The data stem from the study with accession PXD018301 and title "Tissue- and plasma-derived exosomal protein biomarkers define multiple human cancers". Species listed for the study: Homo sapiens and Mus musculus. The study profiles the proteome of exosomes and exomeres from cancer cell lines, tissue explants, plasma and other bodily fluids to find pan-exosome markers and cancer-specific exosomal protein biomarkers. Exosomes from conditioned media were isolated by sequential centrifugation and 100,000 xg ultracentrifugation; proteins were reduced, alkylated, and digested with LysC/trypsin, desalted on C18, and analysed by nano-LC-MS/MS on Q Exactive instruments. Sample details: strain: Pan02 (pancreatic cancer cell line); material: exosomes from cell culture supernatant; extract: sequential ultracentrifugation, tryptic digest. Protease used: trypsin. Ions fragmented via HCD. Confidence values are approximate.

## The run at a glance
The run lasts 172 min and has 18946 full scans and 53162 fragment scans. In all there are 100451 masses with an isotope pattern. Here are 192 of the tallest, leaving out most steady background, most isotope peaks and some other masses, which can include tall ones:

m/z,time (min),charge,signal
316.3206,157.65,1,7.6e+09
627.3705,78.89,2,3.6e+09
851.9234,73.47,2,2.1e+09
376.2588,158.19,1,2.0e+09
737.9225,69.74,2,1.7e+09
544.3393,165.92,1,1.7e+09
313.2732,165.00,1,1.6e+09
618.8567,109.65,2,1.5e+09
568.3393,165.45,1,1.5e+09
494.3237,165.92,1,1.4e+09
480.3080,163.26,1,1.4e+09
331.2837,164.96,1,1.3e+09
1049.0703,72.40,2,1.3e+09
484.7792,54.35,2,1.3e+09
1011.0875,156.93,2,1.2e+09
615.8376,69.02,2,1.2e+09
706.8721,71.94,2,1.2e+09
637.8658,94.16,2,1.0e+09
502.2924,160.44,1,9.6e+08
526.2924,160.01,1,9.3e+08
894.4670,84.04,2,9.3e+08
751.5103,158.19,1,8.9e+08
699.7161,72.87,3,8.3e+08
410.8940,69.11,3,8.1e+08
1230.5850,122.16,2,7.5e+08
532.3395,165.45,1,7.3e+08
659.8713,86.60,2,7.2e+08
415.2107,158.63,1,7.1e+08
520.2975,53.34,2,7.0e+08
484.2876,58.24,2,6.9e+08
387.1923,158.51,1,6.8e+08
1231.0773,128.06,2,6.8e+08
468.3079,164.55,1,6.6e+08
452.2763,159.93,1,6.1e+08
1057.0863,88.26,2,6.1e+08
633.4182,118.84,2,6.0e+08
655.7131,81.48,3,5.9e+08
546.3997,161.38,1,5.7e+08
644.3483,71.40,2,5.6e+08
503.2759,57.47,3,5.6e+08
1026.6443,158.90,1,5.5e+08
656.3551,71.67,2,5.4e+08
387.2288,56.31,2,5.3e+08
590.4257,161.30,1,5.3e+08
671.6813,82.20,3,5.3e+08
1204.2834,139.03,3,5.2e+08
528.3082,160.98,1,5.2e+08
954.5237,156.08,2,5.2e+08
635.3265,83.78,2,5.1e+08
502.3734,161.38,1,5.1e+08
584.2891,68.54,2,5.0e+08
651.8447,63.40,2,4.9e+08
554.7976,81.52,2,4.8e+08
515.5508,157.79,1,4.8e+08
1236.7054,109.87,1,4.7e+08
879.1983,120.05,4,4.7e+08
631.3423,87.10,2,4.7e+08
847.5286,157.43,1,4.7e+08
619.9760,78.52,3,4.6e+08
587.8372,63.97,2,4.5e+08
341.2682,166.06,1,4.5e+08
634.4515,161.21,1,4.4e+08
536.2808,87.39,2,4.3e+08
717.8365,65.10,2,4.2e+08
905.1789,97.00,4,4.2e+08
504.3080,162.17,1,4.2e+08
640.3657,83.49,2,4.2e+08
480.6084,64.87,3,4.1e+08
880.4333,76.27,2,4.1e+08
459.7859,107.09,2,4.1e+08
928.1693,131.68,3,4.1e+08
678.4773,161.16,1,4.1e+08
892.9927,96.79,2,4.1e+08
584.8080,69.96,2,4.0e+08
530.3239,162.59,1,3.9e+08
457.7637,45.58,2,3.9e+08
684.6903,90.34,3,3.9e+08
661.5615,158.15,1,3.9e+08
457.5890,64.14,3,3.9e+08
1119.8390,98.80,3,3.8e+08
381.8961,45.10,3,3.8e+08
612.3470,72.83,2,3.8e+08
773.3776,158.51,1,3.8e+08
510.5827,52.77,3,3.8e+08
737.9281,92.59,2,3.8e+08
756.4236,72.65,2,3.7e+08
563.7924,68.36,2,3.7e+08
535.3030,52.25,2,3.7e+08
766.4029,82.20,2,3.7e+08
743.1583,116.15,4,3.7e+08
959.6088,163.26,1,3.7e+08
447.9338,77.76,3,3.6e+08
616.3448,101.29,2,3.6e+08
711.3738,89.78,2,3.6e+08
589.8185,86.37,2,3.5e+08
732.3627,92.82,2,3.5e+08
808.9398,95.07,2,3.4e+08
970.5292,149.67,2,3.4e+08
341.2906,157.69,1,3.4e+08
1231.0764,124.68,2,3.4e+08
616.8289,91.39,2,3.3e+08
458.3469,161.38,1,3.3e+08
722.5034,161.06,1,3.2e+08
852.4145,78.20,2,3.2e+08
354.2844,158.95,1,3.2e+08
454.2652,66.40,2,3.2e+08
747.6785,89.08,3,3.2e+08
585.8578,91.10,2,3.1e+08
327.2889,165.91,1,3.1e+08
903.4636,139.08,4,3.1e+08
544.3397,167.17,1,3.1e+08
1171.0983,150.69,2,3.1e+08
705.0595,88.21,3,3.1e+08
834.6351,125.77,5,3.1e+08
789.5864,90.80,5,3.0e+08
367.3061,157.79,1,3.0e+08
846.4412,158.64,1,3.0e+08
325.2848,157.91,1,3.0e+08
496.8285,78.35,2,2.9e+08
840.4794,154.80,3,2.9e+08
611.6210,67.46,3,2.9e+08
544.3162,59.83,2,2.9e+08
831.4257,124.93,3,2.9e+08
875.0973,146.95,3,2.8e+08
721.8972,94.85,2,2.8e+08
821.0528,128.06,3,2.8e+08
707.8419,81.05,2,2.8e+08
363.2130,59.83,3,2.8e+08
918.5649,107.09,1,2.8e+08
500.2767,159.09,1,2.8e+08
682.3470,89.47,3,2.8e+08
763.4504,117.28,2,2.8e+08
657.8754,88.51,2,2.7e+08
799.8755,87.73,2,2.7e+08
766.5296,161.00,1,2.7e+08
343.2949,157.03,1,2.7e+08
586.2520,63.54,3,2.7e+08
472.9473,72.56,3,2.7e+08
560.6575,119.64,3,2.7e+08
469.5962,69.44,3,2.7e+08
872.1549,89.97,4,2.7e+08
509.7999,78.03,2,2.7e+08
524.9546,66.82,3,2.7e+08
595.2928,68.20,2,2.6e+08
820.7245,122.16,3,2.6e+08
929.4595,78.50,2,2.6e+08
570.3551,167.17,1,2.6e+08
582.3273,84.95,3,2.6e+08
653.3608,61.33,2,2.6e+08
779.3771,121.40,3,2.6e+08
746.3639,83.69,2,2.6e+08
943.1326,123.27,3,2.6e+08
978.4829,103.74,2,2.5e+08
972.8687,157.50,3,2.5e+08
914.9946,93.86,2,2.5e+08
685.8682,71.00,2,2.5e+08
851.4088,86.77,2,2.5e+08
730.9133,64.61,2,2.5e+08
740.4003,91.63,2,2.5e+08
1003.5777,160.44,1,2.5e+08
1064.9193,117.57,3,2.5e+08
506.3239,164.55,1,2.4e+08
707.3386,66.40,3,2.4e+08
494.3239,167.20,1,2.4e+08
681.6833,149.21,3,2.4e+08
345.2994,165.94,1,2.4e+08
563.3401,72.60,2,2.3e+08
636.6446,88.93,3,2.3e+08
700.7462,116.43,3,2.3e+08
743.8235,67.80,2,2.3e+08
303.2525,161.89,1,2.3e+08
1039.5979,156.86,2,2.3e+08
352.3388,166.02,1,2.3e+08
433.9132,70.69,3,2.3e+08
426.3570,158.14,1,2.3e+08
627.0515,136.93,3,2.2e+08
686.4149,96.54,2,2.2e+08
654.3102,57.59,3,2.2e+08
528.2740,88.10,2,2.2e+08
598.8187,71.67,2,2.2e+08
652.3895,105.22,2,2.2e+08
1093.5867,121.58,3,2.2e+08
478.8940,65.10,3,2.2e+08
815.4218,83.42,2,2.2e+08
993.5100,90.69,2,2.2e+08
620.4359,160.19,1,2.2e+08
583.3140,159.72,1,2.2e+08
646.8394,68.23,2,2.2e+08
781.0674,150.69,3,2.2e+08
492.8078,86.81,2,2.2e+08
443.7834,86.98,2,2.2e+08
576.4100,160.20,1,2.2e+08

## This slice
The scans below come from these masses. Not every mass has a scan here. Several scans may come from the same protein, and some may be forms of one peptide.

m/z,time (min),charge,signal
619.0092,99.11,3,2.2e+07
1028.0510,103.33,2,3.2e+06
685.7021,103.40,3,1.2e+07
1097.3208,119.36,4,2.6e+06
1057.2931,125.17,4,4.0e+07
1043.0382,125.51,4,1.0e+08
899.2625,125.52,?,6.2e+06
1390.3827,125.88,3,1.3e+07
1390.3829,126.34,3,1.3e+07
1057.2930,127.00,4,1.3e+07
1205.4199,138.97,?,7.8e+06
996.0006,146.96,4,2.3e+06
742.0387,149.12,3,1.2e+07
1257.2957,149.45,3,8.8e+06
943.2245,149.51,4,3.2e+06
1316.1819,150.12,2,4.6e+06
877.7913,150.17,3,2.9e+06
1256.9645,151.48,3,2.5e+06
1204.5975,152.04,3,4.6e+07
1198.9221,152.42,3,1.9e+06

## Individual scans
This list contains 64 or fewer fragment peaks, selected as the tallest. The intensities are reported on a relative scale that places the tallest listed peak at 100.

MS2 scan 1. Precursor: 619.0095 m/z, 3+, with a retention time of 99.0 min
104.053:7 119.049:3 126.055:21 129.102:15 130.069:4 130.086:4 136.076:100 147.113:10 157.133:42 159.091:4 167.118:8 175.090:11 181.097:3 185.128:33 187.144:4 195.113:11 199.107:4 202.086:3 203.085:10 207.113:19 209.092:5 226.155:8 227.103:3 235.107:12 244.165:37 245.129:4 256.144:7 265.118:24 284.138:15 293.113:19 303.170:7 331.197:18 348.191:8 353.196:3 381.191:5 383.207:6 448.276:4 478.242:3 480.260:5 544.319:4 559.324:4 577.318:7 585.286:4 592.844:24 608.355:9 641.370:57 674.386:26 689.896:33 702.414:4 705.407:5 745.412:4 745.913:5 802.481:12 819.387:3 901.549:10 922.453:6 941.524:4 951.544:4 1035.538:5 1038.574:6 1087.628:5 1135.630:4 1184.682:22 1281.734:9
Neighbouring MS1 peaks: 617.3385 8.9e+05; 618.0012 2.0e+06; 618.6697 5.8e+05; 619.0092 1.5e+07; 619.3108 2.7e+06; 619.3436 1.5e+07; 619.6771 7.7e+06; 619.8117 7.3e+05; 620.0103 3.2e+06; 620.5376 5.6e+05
Match: IAYEPPPWVKPFVSPK
Reliability: 0.99
Explained peaks: 147.113 is y1 +K, 244.165 is y2 +P, 331.197 is y3 +S, 674.386 is y6 +PFV, 802.481 is y7 +K, 901.549 is y8 +V, 1087.628 is y9 +W, 544.319 is y9++, 1184.682 is y10 +P, 592.844 is y10++, 1281.734 is y11 +P, 641.370 is y11++, 689.896 is y12++ +P, 185.128 is b2 +IA, 348.191 is b3 +Y, 129.102 is y1-H2O, 130.086 is y1-NH3, 226.155 is y2-H2O, 559.324 is y5-H2O, 745.412 is y13-H2O++, 167.118 is b2-H2O, 1035.538 is b9-H2O, 157.133 is a2, 195.113 is int(PP), 199.107 is int(EP-CO), 207.113 is int(AY-CO), 209.092 is int(EP-H2O), 227.103 is int(EP), 235.107 is int(AY), 245.129 is int(PF), 256.144 is int(PW-CO), 265.118 is int(YE-CO), 284.138 is int(PW), 293.113 is int(YE), 381.191 is int(PPW), 383.207 is int(PWV), 478.242 is int(PPPW), 480.260 is int(PPWV), 608.355 is int(PPWVK), 705.407 is int(PPPWVK), 136.076 is Y immonium, 159.091 is W immonium, 745.913 is y13-H2O++ iso1

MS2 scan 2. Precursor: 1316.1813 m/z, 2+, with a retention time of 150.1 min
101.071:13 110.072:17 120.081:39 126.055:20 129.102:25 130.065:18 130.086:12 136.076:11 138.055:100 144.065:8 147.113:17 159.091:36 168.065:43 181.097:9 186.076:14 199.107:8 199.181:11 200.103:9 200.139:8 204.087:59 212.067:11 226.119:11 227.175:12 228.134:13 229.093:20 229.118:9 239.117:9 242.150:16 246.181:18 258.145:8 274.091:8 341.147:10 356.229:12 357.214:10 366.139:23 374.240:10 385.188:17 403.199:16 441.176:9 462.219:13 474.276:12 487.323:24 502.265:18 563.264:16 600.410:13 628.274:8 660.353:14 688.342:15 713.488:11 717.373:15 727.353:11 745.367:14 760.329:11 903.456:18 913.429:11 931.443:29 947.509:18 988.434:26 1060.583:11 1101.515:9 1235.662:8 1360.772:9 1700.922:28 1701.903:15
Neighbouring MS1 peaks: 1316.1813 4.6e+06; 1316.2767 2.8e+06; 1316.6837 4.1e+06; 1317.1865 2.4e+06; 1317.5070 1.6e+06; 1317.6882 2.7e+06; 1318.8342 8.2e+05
Match: WPTFGVGWPQDGTFNLDIILQVK
Reliability: 0.99
Explained peaks: 147.113 is y1 +K, 246.181 is y2 +V, 374.240 is y3 +Q, 487.323 is y4 +L, 600.410 is y5 +I, 713.488 is y6 +I, 1360.772 is y12, 1700.922 is y15 +PQD, 385.188 is b3 +WPT, 688.342 is b6 +FGV, 745.367 is b7 +G, 931.443 is b8 +W, 129.102 is y1-H2O, 130.086 is y1-NH3, 356.229 is y3-H2O, 357.214 is y3-NH3, 727.353 is b7-H2O, 913.429 is b8-H2O, 660.353 is a6, 717.373 is a7, 903.456 is a8, 341.147 is int(PQD), 403.199 is int(PTFG), 502.265 is int(PTFGV), 101.071 is Q immonium, 120.081 is F immonium, 159.091 is W immonium

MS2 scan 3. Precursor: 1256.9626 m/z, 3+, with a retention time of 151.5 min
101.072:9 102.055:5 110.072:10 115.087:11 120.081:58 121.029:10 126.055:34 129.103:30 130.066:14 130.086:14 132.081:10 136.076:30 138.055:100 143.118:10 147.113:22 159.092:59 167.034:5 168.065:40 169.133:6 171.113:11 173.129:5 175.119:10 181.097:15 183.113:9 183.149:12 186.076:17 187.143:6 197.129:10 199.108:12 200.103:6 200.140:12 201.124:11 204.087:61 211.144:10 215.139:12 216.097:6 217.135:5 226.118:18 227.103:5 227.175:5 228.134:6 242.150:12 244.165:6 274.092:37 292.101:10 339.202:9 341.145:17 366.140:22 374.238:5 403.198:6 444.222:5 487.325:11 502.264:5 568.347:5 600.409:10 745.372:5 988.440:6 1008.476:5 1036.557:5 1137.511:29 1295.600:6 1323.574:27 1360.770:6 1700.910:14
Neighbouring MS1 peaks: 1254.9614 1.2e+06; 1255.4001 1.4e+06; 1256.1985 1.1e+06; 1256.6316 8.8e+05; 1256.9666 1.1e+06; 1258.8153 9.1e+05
Match: RWVTFC(cam)SAEWPTFGVGWPQDGTFNLDIILQVK as its M+1 isotope
Reliability: 0.90
Explained peaks: 147.113 is y1 +K, 374.238 is y3 +QV, 487.325 is y4 +L, 244.165 is y4++, 600.409 is y5 +I, 1360.770 is y12, 1700.910 is y15 +PQD, 1008.476 is b8, 1137.511 is b9 +E, 1323.574 is b10 +W, 129.103 is y1-H2O, 130.086 is y1-NH3, 1295.600 is a10, 341.145 is int(PQD), 403.198 is int(PTFG), 502.264 is int(PTFGV), 101.072 is Q immonium, 102.055 is E immonium, 120.081 is F immonium, 159.092 is W immonium

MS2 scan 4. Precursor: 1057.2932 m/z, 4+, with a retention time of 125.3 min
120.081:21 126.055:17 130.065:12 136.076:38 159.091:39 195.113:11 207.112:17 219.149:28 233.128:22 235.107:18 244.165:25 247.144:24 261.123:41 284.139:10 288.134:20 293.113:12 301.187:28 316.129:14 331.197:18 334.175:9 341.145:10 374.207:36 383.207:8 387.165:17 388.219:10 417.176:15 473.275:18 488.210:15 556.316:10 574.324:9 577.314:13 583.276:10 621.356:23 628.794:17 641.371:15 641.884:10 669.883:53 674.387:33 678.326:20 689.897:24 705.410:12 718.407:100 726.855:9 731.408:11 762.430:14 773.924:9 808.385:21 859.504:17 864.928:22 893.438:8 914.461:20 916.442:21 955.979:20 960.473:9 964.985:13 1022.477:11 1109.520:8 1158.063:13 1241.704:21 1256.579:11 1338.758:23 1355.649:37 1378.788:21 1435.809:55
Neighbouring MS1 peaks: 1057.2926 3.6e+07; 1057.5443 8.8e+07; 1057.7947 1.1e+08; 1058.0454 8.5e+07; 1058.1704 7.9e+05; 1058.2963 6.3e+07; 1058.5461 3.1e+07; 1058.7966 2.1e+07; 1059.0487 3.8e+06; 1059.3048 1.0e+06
Relative to scan 1, this peptide measures about 2371.14 Da heavier. Shared peaks include that scan's y2, y3 and y6.
Match: VFSPGPHGHPDQVPYIVTWEAIAYEPPPWVK(cam)PFVSPK
Reliability: 0.65
Alternative assignments: VFSPGPHGHPDQVPYIVTWEAIAYEPPPWVKPFVSPK(cam) - 0.05
Positional isomers that this scan does not fully resolve.
Explained peaks (top candidate): 244.165 is y2 +PK, 331.197 is y3 +S, 674.387 is y6 +PFV, 859.504 is y7 +K(cam), 1241.704 is y10 +PWV, 621.356 is y10++, 1338.758 is y11 +P, 669.883 is y11++, 1435.809 is y12 +P, 718.407 is y12++, 247.144 is b2 +VF, 334.175 is b3 +S, 916.442 is b9, 1256.579 is b12 +PDQ, 628.794 is b12++, 1355.649 is b13 +V, 678.326 is b13++, 726.855 is b14++ +P, 808.385 is b15++ +Y, 864.928 is b16++ +I, 914.461 is b17++ +V, 964.985 is b18++ +T, 1158.063 is b21++ +WEA, 773.924 is y13-H2O++, 955.979 is b18-H2O++, 219.149 is a2, 195.113 is int(PP), 207.112 is int(FS-CO), 233.128 is int(PY-CO), 235.107 is int(FS), 261.123 is int(PY), 284.139 is int(PW), 288.134 is int(TW), 293.113 is int(YE), 316.129 is int(WE), 341.145 is int(PDQ), 374.207 is int(PYI), 383.207 is int(PWV), 387.165 is int(WEA), 417.176 is int(TWE), 473.275 is int(VPYI), 488.210 is int(TWEA), 574.324 is int(PYIVT), 577.314 is int(PPPWV), 583.276 is int(PGPHGH), 762.430 is int(PPPWVK(cam)), 120.081 is F immonium, 136.076 is Y immonium, 159.091 is W immonium

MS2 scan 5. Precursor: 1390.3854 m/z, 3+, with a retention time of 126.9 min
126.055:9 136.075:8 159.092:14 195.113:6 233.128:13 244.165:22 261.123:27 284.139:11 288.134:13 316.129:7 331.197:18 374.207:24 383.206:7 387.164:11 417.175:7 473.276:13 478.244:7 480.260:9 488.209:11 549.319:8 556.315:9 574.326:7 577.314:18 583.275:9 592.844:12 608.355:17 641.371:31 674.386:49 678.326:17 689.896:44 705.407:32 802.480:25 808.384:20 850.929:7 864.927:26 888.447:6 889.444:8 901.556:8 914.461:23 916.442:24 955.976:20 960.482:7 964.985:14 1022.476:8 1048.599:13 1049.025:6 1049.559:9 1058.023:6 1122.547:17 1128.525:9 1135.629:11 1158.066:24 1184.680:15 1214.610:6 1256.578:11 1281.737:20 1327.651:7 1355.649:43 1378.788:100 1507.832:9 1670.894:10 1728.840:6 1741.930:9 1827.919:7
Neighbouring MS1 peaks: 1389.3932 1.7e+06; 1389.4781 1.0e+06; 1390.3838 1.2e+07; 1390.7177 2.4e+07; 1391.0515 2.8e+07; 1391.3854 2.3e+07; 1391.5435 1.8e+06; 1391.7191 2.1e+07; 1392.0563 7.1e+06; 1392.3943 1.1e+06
Compared with scan 1, the neutral mass is about 2314.13 Da heavier. Shared peaks include scan 1's y6, y7, y8, y10, y10++, y11, y11++ and y12++.
Match: VFSPGPHGHPDQVPYIVTWEAIAYEPPPWVKPFVSPK
Reliability: 0.99
Explained peaks: 244.165 is y2 +PK, 331.197 is y3 +S, 674.386 is y6 +PFV, 802.480 is y7 +K, 901.556 is y8 +V, 1184.680 is y10 +PW, 592.844 is y10++, 1281.737 is y11 +P, 641.371 is y11++, 1378.788 is y12 +P, 689.896 is y12++, 1507.832 is y13 +E, 1670.894 is y14 +Y, 1741.930 is y15 +A, 916.442 is b9, 1128.525 is b11 +PD, 1256.578 is b12 +Q, 1355.649 is b13 +V, 678.326 is b13++, 808.384 is b15++ +PY, 1728.840 is b16 +I, 864.927 is b16++, 1827.919 is b17 +V, 914.461 is b17++, 964.985 is b18++ +T, 1058.023 is b19++ +W, 1122.547 is b20++ +E, 1158.066 is b21++ +A, 1214.610 is b22++ +I, 955.976 is b18-H2O++, 1049.025 is b19-H2O++, 888.447 is a9, 1327.651 is a13, 195.113 is int(PP), 233.128 is int(PY-CO), 261.123 is int(PY), 284.139 is int(PW), 288.134 is int(TW), 316.129 is int(WE), 374.207 is int(PYI), 383.206 is int(PWV), 387.164 is int(WEA), 417.175 is int(TWE), 473.276 is int(VPYI), 478.244 is int(PPPW), 480.260 is int(PPWV), 574.326 is int(PYIVT), 577.314 is int(PPPWV), 583.275 is int(PGPHGH), 608.355 is int(PPWVK), 705.407 is int(PPPWVK), 136.075 is Y immonium, 159.092 is W immonium

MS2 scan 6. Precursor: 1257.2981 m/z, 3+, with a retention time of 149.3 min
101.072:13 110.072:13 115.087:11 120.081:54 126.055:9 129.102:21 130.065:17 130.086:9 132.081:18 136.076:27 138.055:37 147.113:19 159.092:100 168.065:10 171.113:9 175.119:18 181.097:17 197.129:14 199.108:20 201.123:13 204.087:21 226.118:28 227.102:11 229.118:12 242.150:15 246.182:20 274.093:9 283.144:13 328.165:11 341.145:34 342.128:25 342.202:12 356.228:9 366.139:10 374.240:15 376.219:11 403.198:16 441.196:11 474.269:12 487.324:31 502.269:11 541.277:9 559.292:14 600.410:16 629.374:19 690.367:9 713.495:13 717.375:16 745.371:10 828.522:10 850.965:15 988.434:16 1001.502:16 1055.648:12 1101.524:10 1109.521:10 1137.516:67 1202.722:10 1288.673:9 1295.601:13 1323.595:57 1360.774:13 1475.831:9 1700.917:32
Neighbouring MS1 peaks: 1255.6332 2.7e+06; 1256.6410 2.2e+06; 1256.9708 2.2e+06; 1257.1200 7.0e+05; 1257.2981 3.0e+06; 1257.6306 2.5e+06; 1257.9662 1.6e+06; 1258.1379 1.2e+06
Match: RWVTFC(cam)SAEWPTFGVGWPQDGTFNLDIILQVK as its M+2 isotope
Reliability: 0.90
Explained peaks: 147.113 is y1 +K, 246.182 is y2 +V, 374.240 is y3 +Q, 487.324 is y4 +L, 600.410 is y5 +I, 713.495 is y6 +I, 828.522 is y7 +D, 1055.648 is y9 +NL, 1202.722 is y10 +F, 1360.774 is y12 +GT, 1475.831 is y13 +D, 1700.917 is y15 +PQ, 850.965 is y15++, 690.367 is b5, 1137.516 is b9, 1323.595 is b10 +W, 129.102 is y1-H2O, 130.086 is y1-NH3, 356.228 is y3-H2O, 1109.521 is a9, 1295.601 is a10, 171.113 is int(PT-CO), 181.097 is int(PT-H2O), 199.108 is int(PT), 201.123 is int(VT), 226.118 is int(PQ), 229.118 is int(LD), 242.150 is int(LQ), 341.145 is int(PQD), 342.202 is int(LDI), 403.198 is int(PTFG), 502.269 is int(PTFGV), 559.292 is int(PTFGVG), 101.072 is Q immonium, 120.081 is F immonium, 159.092 is W immonium

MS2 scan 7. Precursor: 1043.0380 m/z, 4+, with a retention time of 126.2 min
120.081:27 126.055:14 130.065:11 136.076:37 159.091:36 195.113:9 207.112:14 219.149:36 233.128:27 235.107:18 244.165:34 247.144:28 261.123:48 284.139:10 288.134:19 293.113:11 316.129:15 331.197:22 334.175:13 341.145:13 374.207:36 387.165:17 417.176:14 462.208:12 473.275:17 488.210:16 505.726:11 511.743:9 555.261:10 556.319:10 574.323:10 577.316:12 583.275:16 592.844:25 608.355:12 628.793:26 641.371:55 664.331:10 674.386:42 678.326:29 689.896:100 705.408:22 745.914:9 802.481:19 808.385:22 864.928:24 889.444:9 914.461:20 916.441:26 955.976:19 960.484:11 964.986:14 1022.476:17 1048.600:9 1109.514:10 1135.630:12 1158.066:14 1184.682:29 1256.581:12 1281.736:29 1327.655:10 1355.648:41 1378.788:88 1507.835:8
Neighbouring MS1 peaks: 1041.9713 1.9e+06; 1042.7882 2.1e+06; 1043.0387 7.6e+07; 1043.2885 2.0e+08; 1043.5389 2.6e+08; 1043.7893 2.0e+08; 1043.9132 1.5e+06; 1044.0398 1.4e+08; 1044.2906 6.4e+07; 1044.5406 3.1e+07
The same neutral mass as scan 5, in a different charge state. The peaks in common include scan 5's y7, y10, y10++, y11, y11++, y12, y12++ and y13.
Match: VFSPGPHGHPDQVPYIVTWEAIAYEPPPWVKPFVSPK
Reliability: 0.99
Explained peaks: 244.165 is y2 +PK, 331.197 is y3 +S, 674.386 is y6 +PFV, 802.481 is y7 +K, 1184.682 is y10 +PWV, 592.844 is y10++, 1281.736 is y11 +P, 641.371 is y11++, 1378.788 is y12 +P, 689.896 is y12++, 1507.835 is y13 +E, 247.144 is b2 +VF, 334.175 is b3 +S, 916.441 is b9, 1256.581 is b12 +PDQ, 628.793 is b12++, 1355.648 is b13 +V, 678.326 is b13++, 808.385 is b15++ +PY, 864.928 is b16++ +I, 914.461 is b17++ +V, 964.986 is b18++ +T, 1158.066 is b21++ +WEA, 955.976 is b18-H2O++, 219.149 is a2, 1327.655 is a13, 195.113 is int(PP), 207.112 is int(FS-CO), 233.128 is int(PY-CO), 235.107 is int(FS), 261.123 is int(PY), 284.139 is int(PW), 288.134 is int(TW), 293.113 is int(YE), 316.129 is int(WE), 341.145 is int(PDQ), 374.207 is int(PYI), 387.165 is int(WEA), 417.176 is int(TWE), 473.275 is int(VPYI), 488.210 is int(TWEA), 574.323 is int(PYIVT), 577.316 is int(PPPWV), 583.275 is int(PGPHGH), 608.355 is int(PPWVK), 705.408 is int(PPPWVK), 120.081 is F immonium, 136.076 is Y immonium, 159.091 is W immonium

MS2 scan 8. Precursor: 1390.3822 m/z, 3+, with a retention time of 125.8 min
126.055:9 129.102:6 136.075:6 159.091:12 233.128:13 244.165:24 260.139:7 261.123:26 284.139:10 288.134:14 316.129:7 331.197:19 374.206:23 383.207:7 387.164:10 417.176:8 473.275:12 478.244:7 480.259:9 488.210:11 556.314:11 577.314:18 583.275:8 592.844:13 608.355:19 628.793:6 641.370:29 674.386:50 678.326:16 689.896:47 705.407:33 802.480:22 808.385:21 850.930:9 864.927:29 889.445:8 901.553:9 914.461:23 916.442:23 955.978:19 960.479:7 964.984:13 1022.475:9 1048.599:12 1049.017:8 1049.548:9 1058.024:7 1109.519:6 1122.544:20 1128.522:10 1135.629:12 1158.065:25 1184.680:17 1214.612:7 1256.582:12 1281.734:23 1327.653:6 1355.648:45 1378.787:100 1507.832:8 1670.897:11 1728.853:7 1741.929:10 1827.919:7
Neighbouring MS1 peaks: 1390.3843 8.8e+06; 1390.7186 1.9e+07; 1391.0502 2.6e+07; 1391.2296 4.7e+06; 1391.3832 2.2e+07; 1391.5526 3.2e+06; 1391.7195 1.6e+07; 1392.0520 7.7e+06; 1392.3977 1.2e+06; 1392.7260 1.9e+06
Same neutral mass as scan 7, in a different charge state and at about the same time. Recurring here: scan 7's y7, y10, y10++, y11, y11++, y12, y12++ and y13.
Match: VFSPGPHGHPDQVPYIVTWEAIAYEPPPWVKPFVSPK
Reliability: 0.99
Explained peaks: 244.165 is y2 +PK, 331.197 is y3 +S, 674.386 is y6 +PFV, 802.480 is y7 +K, 901.553 is y8 +V, 1184.680 is y10 +PW, 592.844 is y10++, 1281.734 is y11 +P, 641.370 is y11++, 1378.787 is y12 +P, 689.896 is y12++, 1507.832 is y13 +E, 1670.897 is y14 +Y, 1741.929 is y15 +A, 916.442 is b9, 1128.522 is b11 +PD, 1256.582 is b12 +Q, 628.793 is b12++, 1355.648 is b13 +V, 678.326 is b13++, 808.385 is b15++ +PY, 1728.853 is b16 +I, 864.927 is b16++, 1827.919 is b17 +V, 914.461 is b17++, 964.984 is b18++ +T, 1058.024 is b19++ +W, 1122.544 is b20++ +E, 1158.065 is b21++ +A, 1214.612 is b22++ +I, 129.102 is y1-H2O, 955.978 is b18-H2O++, 1049.017 is b19-H2O++, 1327.653 is a13, 233.128 is int(PY-CO), 260.139 is int(TW-CO), 261.123 is int(PY), 284.139 is int(PW), 288.134 is int(TW), 316.129 is int(WE), 374.206 is int(PYI), 383.207 is int(PWV), 387.164 is int(WEA), 417.176 is int(TWE), 473.275 is int(VPYI), 478.244 is int(PPPW), 480.259 is int(PPWV), 488.210 is int(TWEA), 577.314 is int(PPPWV), 583.275 is int(PGPHGH), 608.355 is int(PPWVK), 705.407 is int(PPPWVK), 136.075 is Y immonium, 159.091 is W immonium

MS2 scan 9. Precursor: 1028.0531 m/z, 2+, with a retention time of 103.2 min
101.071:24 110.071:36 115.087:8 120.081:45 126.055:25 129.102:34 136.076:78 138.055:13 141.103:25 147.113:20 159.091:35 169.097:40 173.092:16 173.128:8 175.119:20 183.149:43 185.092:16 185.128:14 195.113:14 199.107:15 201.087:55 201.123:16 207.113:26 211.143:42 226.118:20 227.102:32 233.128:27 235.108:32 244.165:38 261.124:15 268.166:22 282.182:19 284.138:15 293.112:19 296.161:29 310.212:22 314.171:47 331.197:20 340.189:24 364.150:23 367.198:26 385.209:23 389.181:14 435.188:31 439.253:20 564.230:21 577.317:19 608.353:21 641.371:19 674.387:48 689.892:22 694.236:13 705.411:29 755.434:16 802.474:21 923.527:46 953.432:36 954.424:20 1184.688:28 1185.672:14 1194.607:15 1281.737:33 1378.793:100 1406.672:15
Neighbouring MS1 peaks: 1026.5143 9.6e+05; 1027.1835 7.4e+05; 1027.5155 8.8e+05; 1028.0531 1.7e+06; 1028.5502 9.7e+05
Relative to scan 1, this peptide measures about 200.08 Da heavier. Recurring here: that scan's y2, y3, y6, y7, y10, y11, y11++ and y12++. Shifted by that mass: scan 1's b2 to 385.209 (b4 here).
Match: EAIAYEPPPWVKPFVSPK
Reliability: 0.99
Explained peaks: 147.113 is y1 +K, 244.165 is y2 +P, 331.197 is y3 +S, 674.387 is y6 +PFV, 802.474 is y7 +K, 1184.688 is y10 +PWV, 1281.737 is y11 +P, 641.371 is y11++, 1378.793 is y12 +P, 689.892 is y12++, 201.087 is b2 +EA, 314.171 is b3 +I, 385.209 is b4 +A, 129.102 is y1-H2O, 296.161 is b3-H2O, 367.198 is b4-H2O, 173.092 is a2, 185.092 is int(SP), 185.128 is int(AI), 195.113 is int(PP), 199.107 is int(EP-CO), 207.113 is int(AY-CO), 227.102 is int(EP), 235.108 is int(AY), 284.138 is int(PW), 293.112 is int(YE), 364.150 is int(AYE), 577.317 is int(PPPWV), 608.353 is int(PPWVK), 705.411 is int(PPPWVK), 120.081 is F immonium, 136.076 is Y immonium, 159.091 is W immonium

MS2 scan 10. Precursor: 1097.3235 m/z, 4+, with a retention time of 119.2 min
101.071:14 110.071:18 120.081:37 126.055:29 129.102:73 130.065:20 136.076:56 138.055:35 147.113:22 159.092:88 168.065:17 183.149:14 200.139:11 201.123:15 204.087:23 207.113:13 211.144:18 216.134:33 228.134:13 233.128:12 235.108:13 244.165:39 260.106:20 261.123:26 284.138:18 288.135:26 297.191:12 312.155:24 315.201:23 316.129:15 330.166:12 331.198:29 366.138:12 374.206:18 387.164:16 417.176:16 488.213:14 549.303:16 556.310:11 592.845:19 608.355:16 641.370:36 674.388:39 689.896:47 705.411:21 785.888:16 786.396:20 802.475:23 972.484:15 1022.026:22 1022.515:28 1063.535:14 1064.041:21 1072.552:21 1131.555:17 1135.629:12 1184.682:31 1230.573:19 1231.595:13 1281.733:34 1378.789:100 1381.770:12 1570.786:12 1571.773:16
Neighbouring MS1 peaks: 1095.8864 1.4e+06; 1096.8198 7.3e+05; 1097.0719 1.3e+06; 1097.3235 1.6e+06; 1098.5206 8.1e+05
Match: SKVFSPGPHGHPDQVPYIVTWEAIAYEPPPWVKPFVSPK as its M+2 isotope
Reliability: 0.90
Explained peaks: 147.113 is y1 +K, 244.165 is y2 +P, 331.198 is y3 +S, 674.388 is y6 +PFV, 802.475 is y7 +K, 1184.682 is y10 +PWV, 592.845 is y10++, 1281.733 is y11 +P, 641.370 is y11++, 1378.789 is y12 +P, 689.896 is y12++, 216.134 is b2 +SK, 315.201 is b3 +V, 549.303 is b5 +FS, 1570.786 is b15, 785.888 is b15++, 972.484 is b18++ +PYI, 1022.026 is b19++ +V, 1072.552 is b20++ +T, 129.102 is y1-H2O, 297.191 is b3-H2O, 1063.535 is b20-H2O++, 1064.041 is b20-NH3++, 200.139 is int(QV-CO), 201.123 is int(VT), 207.113 is int(FS-CO), 228.134 is int(QV), 233.128 is int(PY-CO), 235.108 is int(FS), 261.123 is int(PY), 284.138 is int(PW), 288.135 is int(TW), 316.129 is int(WE), 374.206 is int(PYI), 387.164 is int(WEA), 417.176 is int(TWE), 488.213 is int(TWEA), 608.355 is int(PPWVK), 705.411 is int(PPPWVK), 101.071 is Q immonium, 110.071 is H immonium, 120.081 is F immonium, 136.076 is Y immonium, 159.092 is W immonium, 786.396 is b15++ iso1

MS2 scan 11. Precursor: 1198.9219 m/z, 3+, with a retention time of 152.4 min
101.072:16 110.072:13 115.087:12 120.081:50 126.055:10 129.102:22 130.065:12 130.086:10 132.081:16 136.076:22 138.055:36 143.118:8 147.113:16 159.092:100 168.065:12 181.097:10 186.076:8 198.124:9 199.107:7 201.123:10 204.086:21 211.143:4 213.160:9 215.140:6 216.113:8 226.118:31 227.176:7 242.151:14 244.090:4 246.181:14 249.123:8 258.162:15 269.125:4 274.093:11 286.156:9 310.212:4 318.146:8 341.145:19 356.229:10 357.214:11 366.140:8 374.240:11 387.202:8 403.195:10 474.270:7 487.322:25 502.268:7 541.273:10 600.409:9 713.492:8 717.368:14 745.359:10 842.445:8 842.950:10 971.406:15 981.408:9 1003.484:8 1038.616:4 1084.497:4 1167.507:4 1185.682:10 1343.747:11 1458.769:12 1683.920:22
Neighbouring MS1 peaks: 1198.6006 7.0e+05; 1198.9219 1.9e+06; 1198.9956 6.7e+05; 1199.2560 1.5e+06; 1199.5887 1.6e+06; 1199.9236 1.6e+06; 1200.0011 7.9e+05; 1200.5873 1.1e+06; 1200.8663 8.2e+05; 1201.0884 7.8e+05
Against scan 2, the neutral mass is about 963.40 Da heavier. Recurring here: scan 2's y1, y2, y3, y4, y5 and y6.
Match: WVTFC(cam)SAEWPTFGVGWPQDGTFN(-nh3)LDIILQVK
Reliability: 0.70
Explained peaks: 147.113 is y1 +K, 246.181 is y2 +V, 374.240 is y3 +Q, 487.322 is y4 +L, 600.409 is y5 +I, 713.492 is y6 +I, 1038.616 is y9 +N(-nh3)LD, 1185.682 is y10 +F, 1343.747 is y12 +GT, 1458.769 is y13 +D, 1683.920 is y15 +PQ, 842.445 is y15++, 286.156 is b2 +WV, 387.202 is b3 +T, 981.408 is b8, 1167.507 is b9 +W, 129.102 is y1-H2O, 130.086 is y1-NH3, 356.229 is y3-H2O, 357.214 is y3-NH3, 258.162 is a2, 181.097 is int(PT-H2O), 198.124 is int(PQ-CO), 199.107 is int(PT), 201.123 is int(VT), 226.118 is int(PQ), 227.176 is int(II), 242.151 is int(LQ), 244.090 is int(QD), 249.123 is int(TF), 341.145 is int(PQD), 403.195 is int(PTFG), 502.268 is int(PTFGV), 101.072 is Q immonium, 120.081 is F immonium, 159.092 is W immonium, 842.950 is y15++ iso1

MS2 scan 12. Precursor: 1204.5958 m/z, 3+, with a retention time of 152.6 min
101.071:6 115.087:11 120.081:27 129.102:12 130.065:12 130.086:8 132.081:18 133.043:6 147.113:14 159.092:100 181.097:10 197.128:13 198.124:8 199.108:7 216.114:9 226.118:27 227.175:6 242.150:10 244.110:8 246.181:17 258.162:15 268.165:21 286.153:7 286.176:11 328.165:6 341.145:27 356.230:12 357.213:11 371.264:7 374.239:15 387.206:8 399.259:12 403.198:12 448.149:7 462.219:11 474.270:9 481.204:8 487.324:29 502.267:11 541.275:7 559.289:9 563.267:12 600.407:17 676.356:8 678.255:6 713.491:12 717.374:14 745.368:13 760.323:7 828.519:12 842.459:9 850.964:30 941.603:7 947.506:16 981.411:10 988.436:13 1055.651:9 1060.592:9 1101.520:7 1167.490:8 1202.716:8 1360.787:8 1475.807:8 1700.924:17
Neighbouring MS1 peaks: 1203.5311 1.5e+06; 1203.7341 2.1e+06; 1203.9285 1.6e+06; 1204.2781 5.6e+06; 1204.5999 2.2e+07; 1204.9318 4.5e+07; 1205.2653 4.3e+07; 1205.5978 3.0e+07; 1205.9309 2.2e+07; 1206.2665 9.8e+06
Compared with scan 2, the neutral mass is about 980.42 Da heavier. The peaks in common include scan 2's y1, y2, y3, y4, y5, y6, y12 and y15.
Match: WVTFC(cam)SAEWPTFGVGWPQDGTFNLDIILQVK
Reliability: 0.99
Explained peaks: 147.113 is y1 +K, 246.181 is y2 +V, 374.239 is y3 +Q, 487.324 is y4 +L, 600.407 is y5 +I, 713.491 is y6 +I, 828.519 is y7 +D, 941.603 is y8 +L, 1055.651 is y9 +N, 1202.716 is y10 +F, 1360.787 is y12 +GT, 1475.807 is y13 +D, 1700.924 is y15 +PQ, 850.964 is y15++, 286.153 is b2 +WV, 387.206 is b3 +T, 981.411 is b8, 1167.490 is b9 +W, 129.102 is y1-H2O, 130.086 is y1-NH3, 356.230 is y3-H2O, 357.213 is y3-NH3, 842.459 is y15-NH3++, 258.162 is a2, 181.097 is int(PT-H2O), 198.124 is int(PQ-CO), 199.108 is int(PT), 216.114 is int(GW-CO), 226.118 is int(PQ), 227.175 is int(II), 242.150 is int(LQ), 244.110 is int(GW), 341.145 is int(PQD), 403.198 is int(PTFG), 448.149 is int(C(cam)SAE), 502.267 is int(PTFGV), 559.289 is int(PTFGVG), 101.071 is Q immonium, 120.081 is F immonium, 133.043 is C(cam) immonium, 159.092 is W immonium

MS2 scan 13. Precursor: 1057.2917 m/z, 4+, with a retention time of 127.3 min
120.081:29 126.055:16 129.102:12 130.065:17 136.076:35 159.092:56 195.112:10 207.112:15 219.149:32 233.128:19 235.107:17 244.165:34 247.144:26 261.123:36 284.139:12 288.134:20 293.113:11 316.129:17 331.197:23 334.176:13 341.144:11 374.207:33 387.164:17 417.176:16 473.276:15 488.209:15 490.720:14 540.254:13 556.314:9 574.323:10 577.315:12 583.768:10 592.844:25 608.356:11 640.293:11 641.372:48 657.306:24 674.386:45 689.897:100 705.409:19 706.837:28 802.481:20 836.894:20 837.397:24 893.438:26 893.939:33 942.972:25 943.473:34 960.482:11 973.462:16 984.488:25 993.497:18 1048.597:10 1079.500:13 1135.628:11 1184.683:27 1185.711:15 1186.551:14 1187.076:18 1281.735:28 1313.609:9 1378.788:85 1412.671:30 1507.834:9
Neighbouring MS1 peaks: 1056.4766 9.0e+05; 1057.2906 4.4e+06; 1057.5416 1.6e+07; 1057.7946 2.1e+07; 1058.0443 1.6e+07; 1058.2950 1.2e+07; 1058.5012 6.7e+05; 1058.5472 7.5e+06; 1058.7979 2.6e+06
Match: VFSPGPH(cam)GHPDQVPYIVTWEAIAYEPPPWVKPFVSPK
Reliability: 0.20
Alternative assignments: VFSPGPHGH(cam)PDQVPYIVTWEAIAYEPPPWVKPFVSPK - 0.20
Positional isomers that this scan does not fully resolve.
Explained peaks (top candidate): 244.165 is y2 +PK, 331.197 is y3 +S, 674.386 is y6 +PFV, 802.481 is y7 +K, 1184.683 is y10 +PWV, 592.844 is y10++, 1281.735 is y11 +P, 641.372 is y11++, 1378.788 is y12 +P, 689.897 is y12++, 1507.834 is y13 +E, 247.144 is b2 +VF, 334.176 is b3 +S, 973.462 is b9, 1313.609 is b12 +PDQ, 657.306 is b12++, 1412.671 is b13 +V, 706.837 is b13++, 836.894 is b15++ +PY, 893.438 is b16++ +I, 942.972 is b17++ +V, 993.497 is b18++ +T, 129.102 is y1-H2O, 984.488 is b18-H2O++, 219.149 is a2, 195.112 is int(PP), 207.112 is int(FS-CO), 233.128 is int(PY-CO), 235.107 is int(FS), 261.123 is int(PY), 284.139 is int(PW), 288.134 is int(TW), 293.113 is int(YE), 316.129 is int(WE), 341.144 is int(PDQ), 374.207 is int(PYI), 387.164 is int(WEA), 417.176 is int(TWE), 473.276 is int(VPYI), 574.323 is int(PYIVT), 577.315 is int(PPPWV), 608.356 is int(PPWVK), 640.293 is int(PGPH(cam)GH), 705.409 is int(PPPWVK), 120.081 is F immonium, 136.076 is Y immonium, 159.092 is W immonium, 837.397 is b15++ iso1, 893.939 is b16++ iso1, 943.473 is b17++ iso1

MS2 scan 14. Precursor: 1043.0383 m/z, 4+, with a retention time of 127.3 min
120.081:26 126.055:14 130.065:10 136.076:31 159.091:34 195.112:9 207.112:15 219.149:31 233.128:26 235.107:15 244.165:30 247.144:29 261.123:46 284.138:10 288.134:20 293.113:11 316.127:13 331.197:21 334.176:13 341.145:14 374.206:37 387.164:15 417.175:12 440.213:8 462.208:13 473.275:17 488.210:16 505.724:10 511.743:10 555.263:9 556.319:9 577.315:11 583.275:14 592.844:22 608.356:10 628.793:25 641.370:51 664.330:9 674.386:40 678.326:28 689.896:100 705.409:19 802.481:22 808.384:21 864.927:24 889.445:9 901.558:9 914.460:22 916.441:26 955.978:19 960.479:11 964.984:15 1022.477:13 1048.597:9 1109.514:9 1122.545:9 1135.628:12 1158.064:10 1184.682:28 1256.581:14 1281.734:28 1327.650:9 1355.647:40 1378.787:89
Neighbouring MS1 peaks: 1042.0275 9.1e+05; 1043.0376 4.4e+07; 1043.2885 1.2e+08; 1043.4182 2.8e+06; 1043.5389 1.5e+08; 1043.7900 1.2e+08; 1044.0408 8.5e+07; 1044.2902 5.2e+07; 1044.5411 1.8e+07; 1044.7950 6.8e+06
Same neutral mass as scan 8, at another charge. Recurring here: that scan's y6, y7, y10, y10++, y11, y11++, y12 and y12++.
Match: VFSPGPHGHPDQVPYIVTWEAIAYEPPPWVKPFVSPK
Reliability: 0.99
Explained peaks: 244.165 is y2 +PK, 331.197 is y3 +S, 674.386 is y6 +PFV, 802.481 is y7 +K, 1184.682 is y10 +PWV, 592.844 is y10++, 1281.734 is y11 +P, 641.370 is y11++, 1378.787 is y12 +P, 689.896 is y12++, 247.144 is b2 +VF, 334.176 is b3 +S, 916.441 is b9, 1256.581 is b12 +PDQ, 628.793 is b12++, 1355.647 is b13 +V, 678.326 is b13++, 808.384 is b15++ +PY, 864.927 is b16++ +I, 914.460 is b17++ +V, 964.984 is b18++ +T, 1122.545 is b20++ +WE, 1158.064 is b21++ +A, 955.978 is b18-H2O++, 219.149 is a2, 1327.650 is a13, 195.112 is int(PP), 207.112 is int(FS-CO), 233.128 is int(PY-CO), 235.107 is int(FS), 261.123 is int(PY), 284.138 is int(PW), 288.134 is int(TW), 293.113 is int(YE), 316.127 is int(WE), 341.145 is int(PDQ), 374.206 is int(PYI), 387.164 is int(WEA), 417.175 is int(TWE), 440.213 is int(PDQV), 473.275 is int(VPYI), 488.210 is int(TWEA), 577.315 is int(PPPWV), 583.275 is int(PGPHGH), 608.356 is int(PPWVK), 705.409 is int(PPPWVK), 120.081 is F immonium, 136.076 is Y immonium, 159.091 is W immonium

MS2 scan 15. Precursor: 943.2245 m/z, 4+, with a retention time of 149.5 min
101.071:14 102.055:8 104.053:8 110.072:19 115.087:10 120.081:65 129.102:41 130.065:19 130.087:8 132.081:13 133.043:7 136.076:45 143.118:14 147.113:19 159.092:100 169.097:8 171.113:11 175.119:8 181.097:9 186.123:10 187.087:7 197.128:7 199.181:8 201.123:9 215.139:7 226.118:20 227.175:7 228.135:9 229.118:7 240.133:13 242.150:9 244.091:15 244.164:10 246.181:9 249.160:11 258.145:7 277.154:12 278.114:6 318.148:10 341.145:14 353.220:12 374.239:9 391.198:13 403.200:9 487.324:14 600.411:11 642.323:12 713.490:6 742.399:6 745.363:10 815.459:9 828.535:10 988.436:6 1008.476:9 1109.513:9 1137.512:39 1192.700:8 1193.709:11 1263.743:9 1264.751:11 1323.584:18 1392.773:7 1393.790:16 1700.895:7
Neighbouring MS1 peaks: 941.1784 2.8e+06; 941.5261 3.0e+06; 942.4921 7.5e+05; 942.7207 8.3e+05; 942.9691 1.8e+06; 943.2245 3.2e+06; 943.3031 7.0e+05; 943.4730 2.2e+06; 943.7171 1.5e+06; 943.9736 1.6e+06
Match: RWVTFC(cam)SAEWPTFGVGWPQDGTFNLDIILQVK as its M+2 isotope
Reliability: 0.85
Explained peaks: 147.113 is y1 +K, 246.181 is y2 +V, 374.239 is y3 +Q, 487.324 is y4 +L, 244.164 is y4++, 600.411 is y5 +I, 713.490 is y6 +I, 828.535 is y7 +D, 1700.895 is y15, 1008.476 is b8, 1137.512 is b9 +E, 1323.584 is b10 +W, 129.102 is y1-H2O, 130.087 is y1-NH3, 1109.513 is a9, 341.145 is int(PQD), 101.071 is Q immonium, 102.055 is E immonium, 120.081 is F immonium, 133.043 is C(cam) immonium, 159.092 is W immonium

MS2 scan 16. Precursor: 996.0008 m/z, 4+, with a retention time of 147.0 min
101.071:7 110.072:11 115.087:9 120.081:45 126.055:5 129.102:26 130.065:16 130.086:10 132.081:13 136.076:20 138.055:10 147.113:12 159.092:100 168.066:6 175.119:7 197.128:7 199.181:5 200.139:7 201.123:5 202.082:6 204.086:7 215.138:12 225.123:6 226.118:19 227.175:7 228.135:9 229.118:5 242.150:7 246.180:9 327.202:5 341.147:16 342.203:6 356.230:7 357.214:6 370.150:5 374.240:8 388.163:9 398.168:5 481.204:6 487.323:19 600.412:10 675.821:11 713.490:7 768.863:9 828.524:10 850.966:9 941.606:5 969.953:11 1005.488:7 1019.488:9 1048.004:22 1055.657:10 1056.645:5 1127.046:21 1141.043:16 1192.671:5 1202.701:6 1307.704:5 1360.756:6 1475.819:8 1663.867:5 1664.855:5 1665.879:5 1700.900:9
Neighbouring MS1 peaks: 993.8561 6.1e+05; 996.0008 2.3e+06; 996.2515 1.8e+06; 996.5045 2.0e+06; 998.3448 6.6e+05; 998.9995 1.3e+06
Match: (cam)-RRWVTFC(cam)SAEWPTFGVGWPQDGTFNLDIILQVK
Reliability: 0.30
Alternative assignments: RRWVTFC(cam)SAE(cam)WPTFGVGWPQDGTFNLDIILQVK - 0.20
Positional isomers that this scan does not fully resolve.
Explained peaks (top candidate): 147.113 is y1 +K, 246.180 is y2 +V, 374.240 is y3 +Q, 487.323 is y4 +L, 600.412 is y5 +I, 713.490 is y6 +I, 828.524 is y7 +D, 941.606 is y8 +L, 1055.657 is y9 +N, 1202.701 is y10 +F, 1475.819 is y13 +DGT, 1700.900 is y15 +PQ, 850.966 is y15++, 675.821 is b10++, 768.863 is b11++ +W, 969.953 is b15++, 1019.488 is b16++ +V, 1048.004 is b17++ +G, 1141.043 is b18++ +W, 129.102 is y1-H2O, 130.086 is y1-NH3, 356.230 is y3-H2O, 357.214 is y3-NH3, 199.181 is int(II-CO), 200.139 is int(NL-CO), 201.123 is int(VT), 226.118 is int(PQ), 227.175 is int(II), 228.135 is int(NL), 229.118 is int(LD), 242.150 is int(LQ), 341.147 is int(PQD), 342.203 is int(LDI), 398.168 is int(PQDG), 101.071 is Q immonium, 120.081 is F immonium, 159.092 is W immonium

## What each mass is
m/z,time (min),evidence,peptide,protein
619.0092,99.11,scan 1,IAYEPPPWVKPFVSPK,Gag-Pol polyprotein (A0A240FAT1)
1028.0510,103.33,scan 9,EAIAYEPPPWVKPFVSPK,Gag-Pol polyprotein (A0A240FAT1)
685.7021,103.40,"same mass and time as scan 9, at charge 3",EAIAYEPPPWVKPFVSPK,Gag-Pol polyprotein (A0A240FAT1)
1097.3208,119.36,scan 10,SKVFSPGPHGHPDQVPYIVTWEAIAYEPPPWVKPFVSPK as its M+2 isotope,Gag-Pol polyprotein (A0A240FAT1)
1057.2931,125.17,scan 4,VFSPGPHGHPDQVPYIVTWEAIAYEPPPWVK(cam)PFVSPK (uncertain),"Gag-Pol polyprotein (A0A240FAT1), if the peptide is right"
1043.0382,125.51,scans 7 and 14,VFSPGPHGHPDQVPYIVTWEAIAYEPPPWVKPFVSPK,Gag-Pol polyprotein (A0A240FAT1)
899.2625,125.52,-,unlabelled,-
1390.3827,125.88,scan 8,VFSPGPHGHPDQVPYIVTWEAIAYEPPPWVKPFVSPK,Gag-Pol polyprotein (A0A240FAT1)
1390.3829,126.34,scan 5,VFSPGPHGHPDQVPYIVTWEAIAYEPPPWVKPFVSPK,Gag-Pol polyprotein (A0A240FAT1)
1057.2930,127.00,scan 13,VFSPGPH(cam)GHPDQVPYIVTWEAIAYEPPPWVKPFVSPK (only a guess),"Gag-Pol polyprotein (A0A240FAT1), if the peptide is right"
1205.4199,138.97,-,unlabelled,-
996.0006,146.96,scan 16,(cam)-RRWVTFC(cam)SAEWPTFGVGWPQDGTFNLDIILQVK (only a guess),"Gag-Pol polyprotein (A0A240FAT1), if the peptide is right"
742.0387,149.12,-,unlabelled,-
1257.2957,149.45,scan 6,RWVTFC(cam)SAEWPTFGVGWPQDGTFNLDIILQVK as its M+2 isotope,Gag-Pol polyprotein (A0A240FAT1)
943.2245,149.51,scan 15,RWVTFC(cam)SAEWPTFGVGWPQDGTFNLDIILQVK as its M+2 isotope,Gag-Pol polyprotein (A0A240FAT1)
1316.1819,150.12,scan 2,WPTFGVGWPQDGTFNLDIILQVK,Gag-Pol polyprotein (A0A240FAT1)
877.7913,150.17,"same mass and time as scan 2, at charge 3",WPTFGVGWPQDGTFNLDIILQVK,Gag-Pol polyprotein (A0A240FAT1)
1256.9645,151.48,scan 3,RWVTFC(cam)SAEWPTFGVGWPQDGTFNLDIILQVK as its M+1 isotope,Gag-Pol polyprotein (A0A240FAT1)
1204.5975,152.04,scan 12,WVTFC(cam)SAEWPTFGVGWPQDGTFNLDIILQVK,Gag-Pol polyprotein (A0A240FAT1)
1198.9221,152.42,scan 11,WVTFC(cam)SAEWPTFGVGWPQDGTFN(-nh3)LDIILQVK (uncertain),"Gag-Pol polyprotein (A0A240FAT1), if the peptide is right"

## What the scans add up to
- Scans 1, 2, 3, 5, 6, 7, 8, 9, 10, 12, 14 and 15: 7 peptides of Gag-Pol polyprotein (A0A240FAT1). These scans cover residues 34-104 of its 1734 residues. Scans 4, 11, 13 and 16 may belong here too.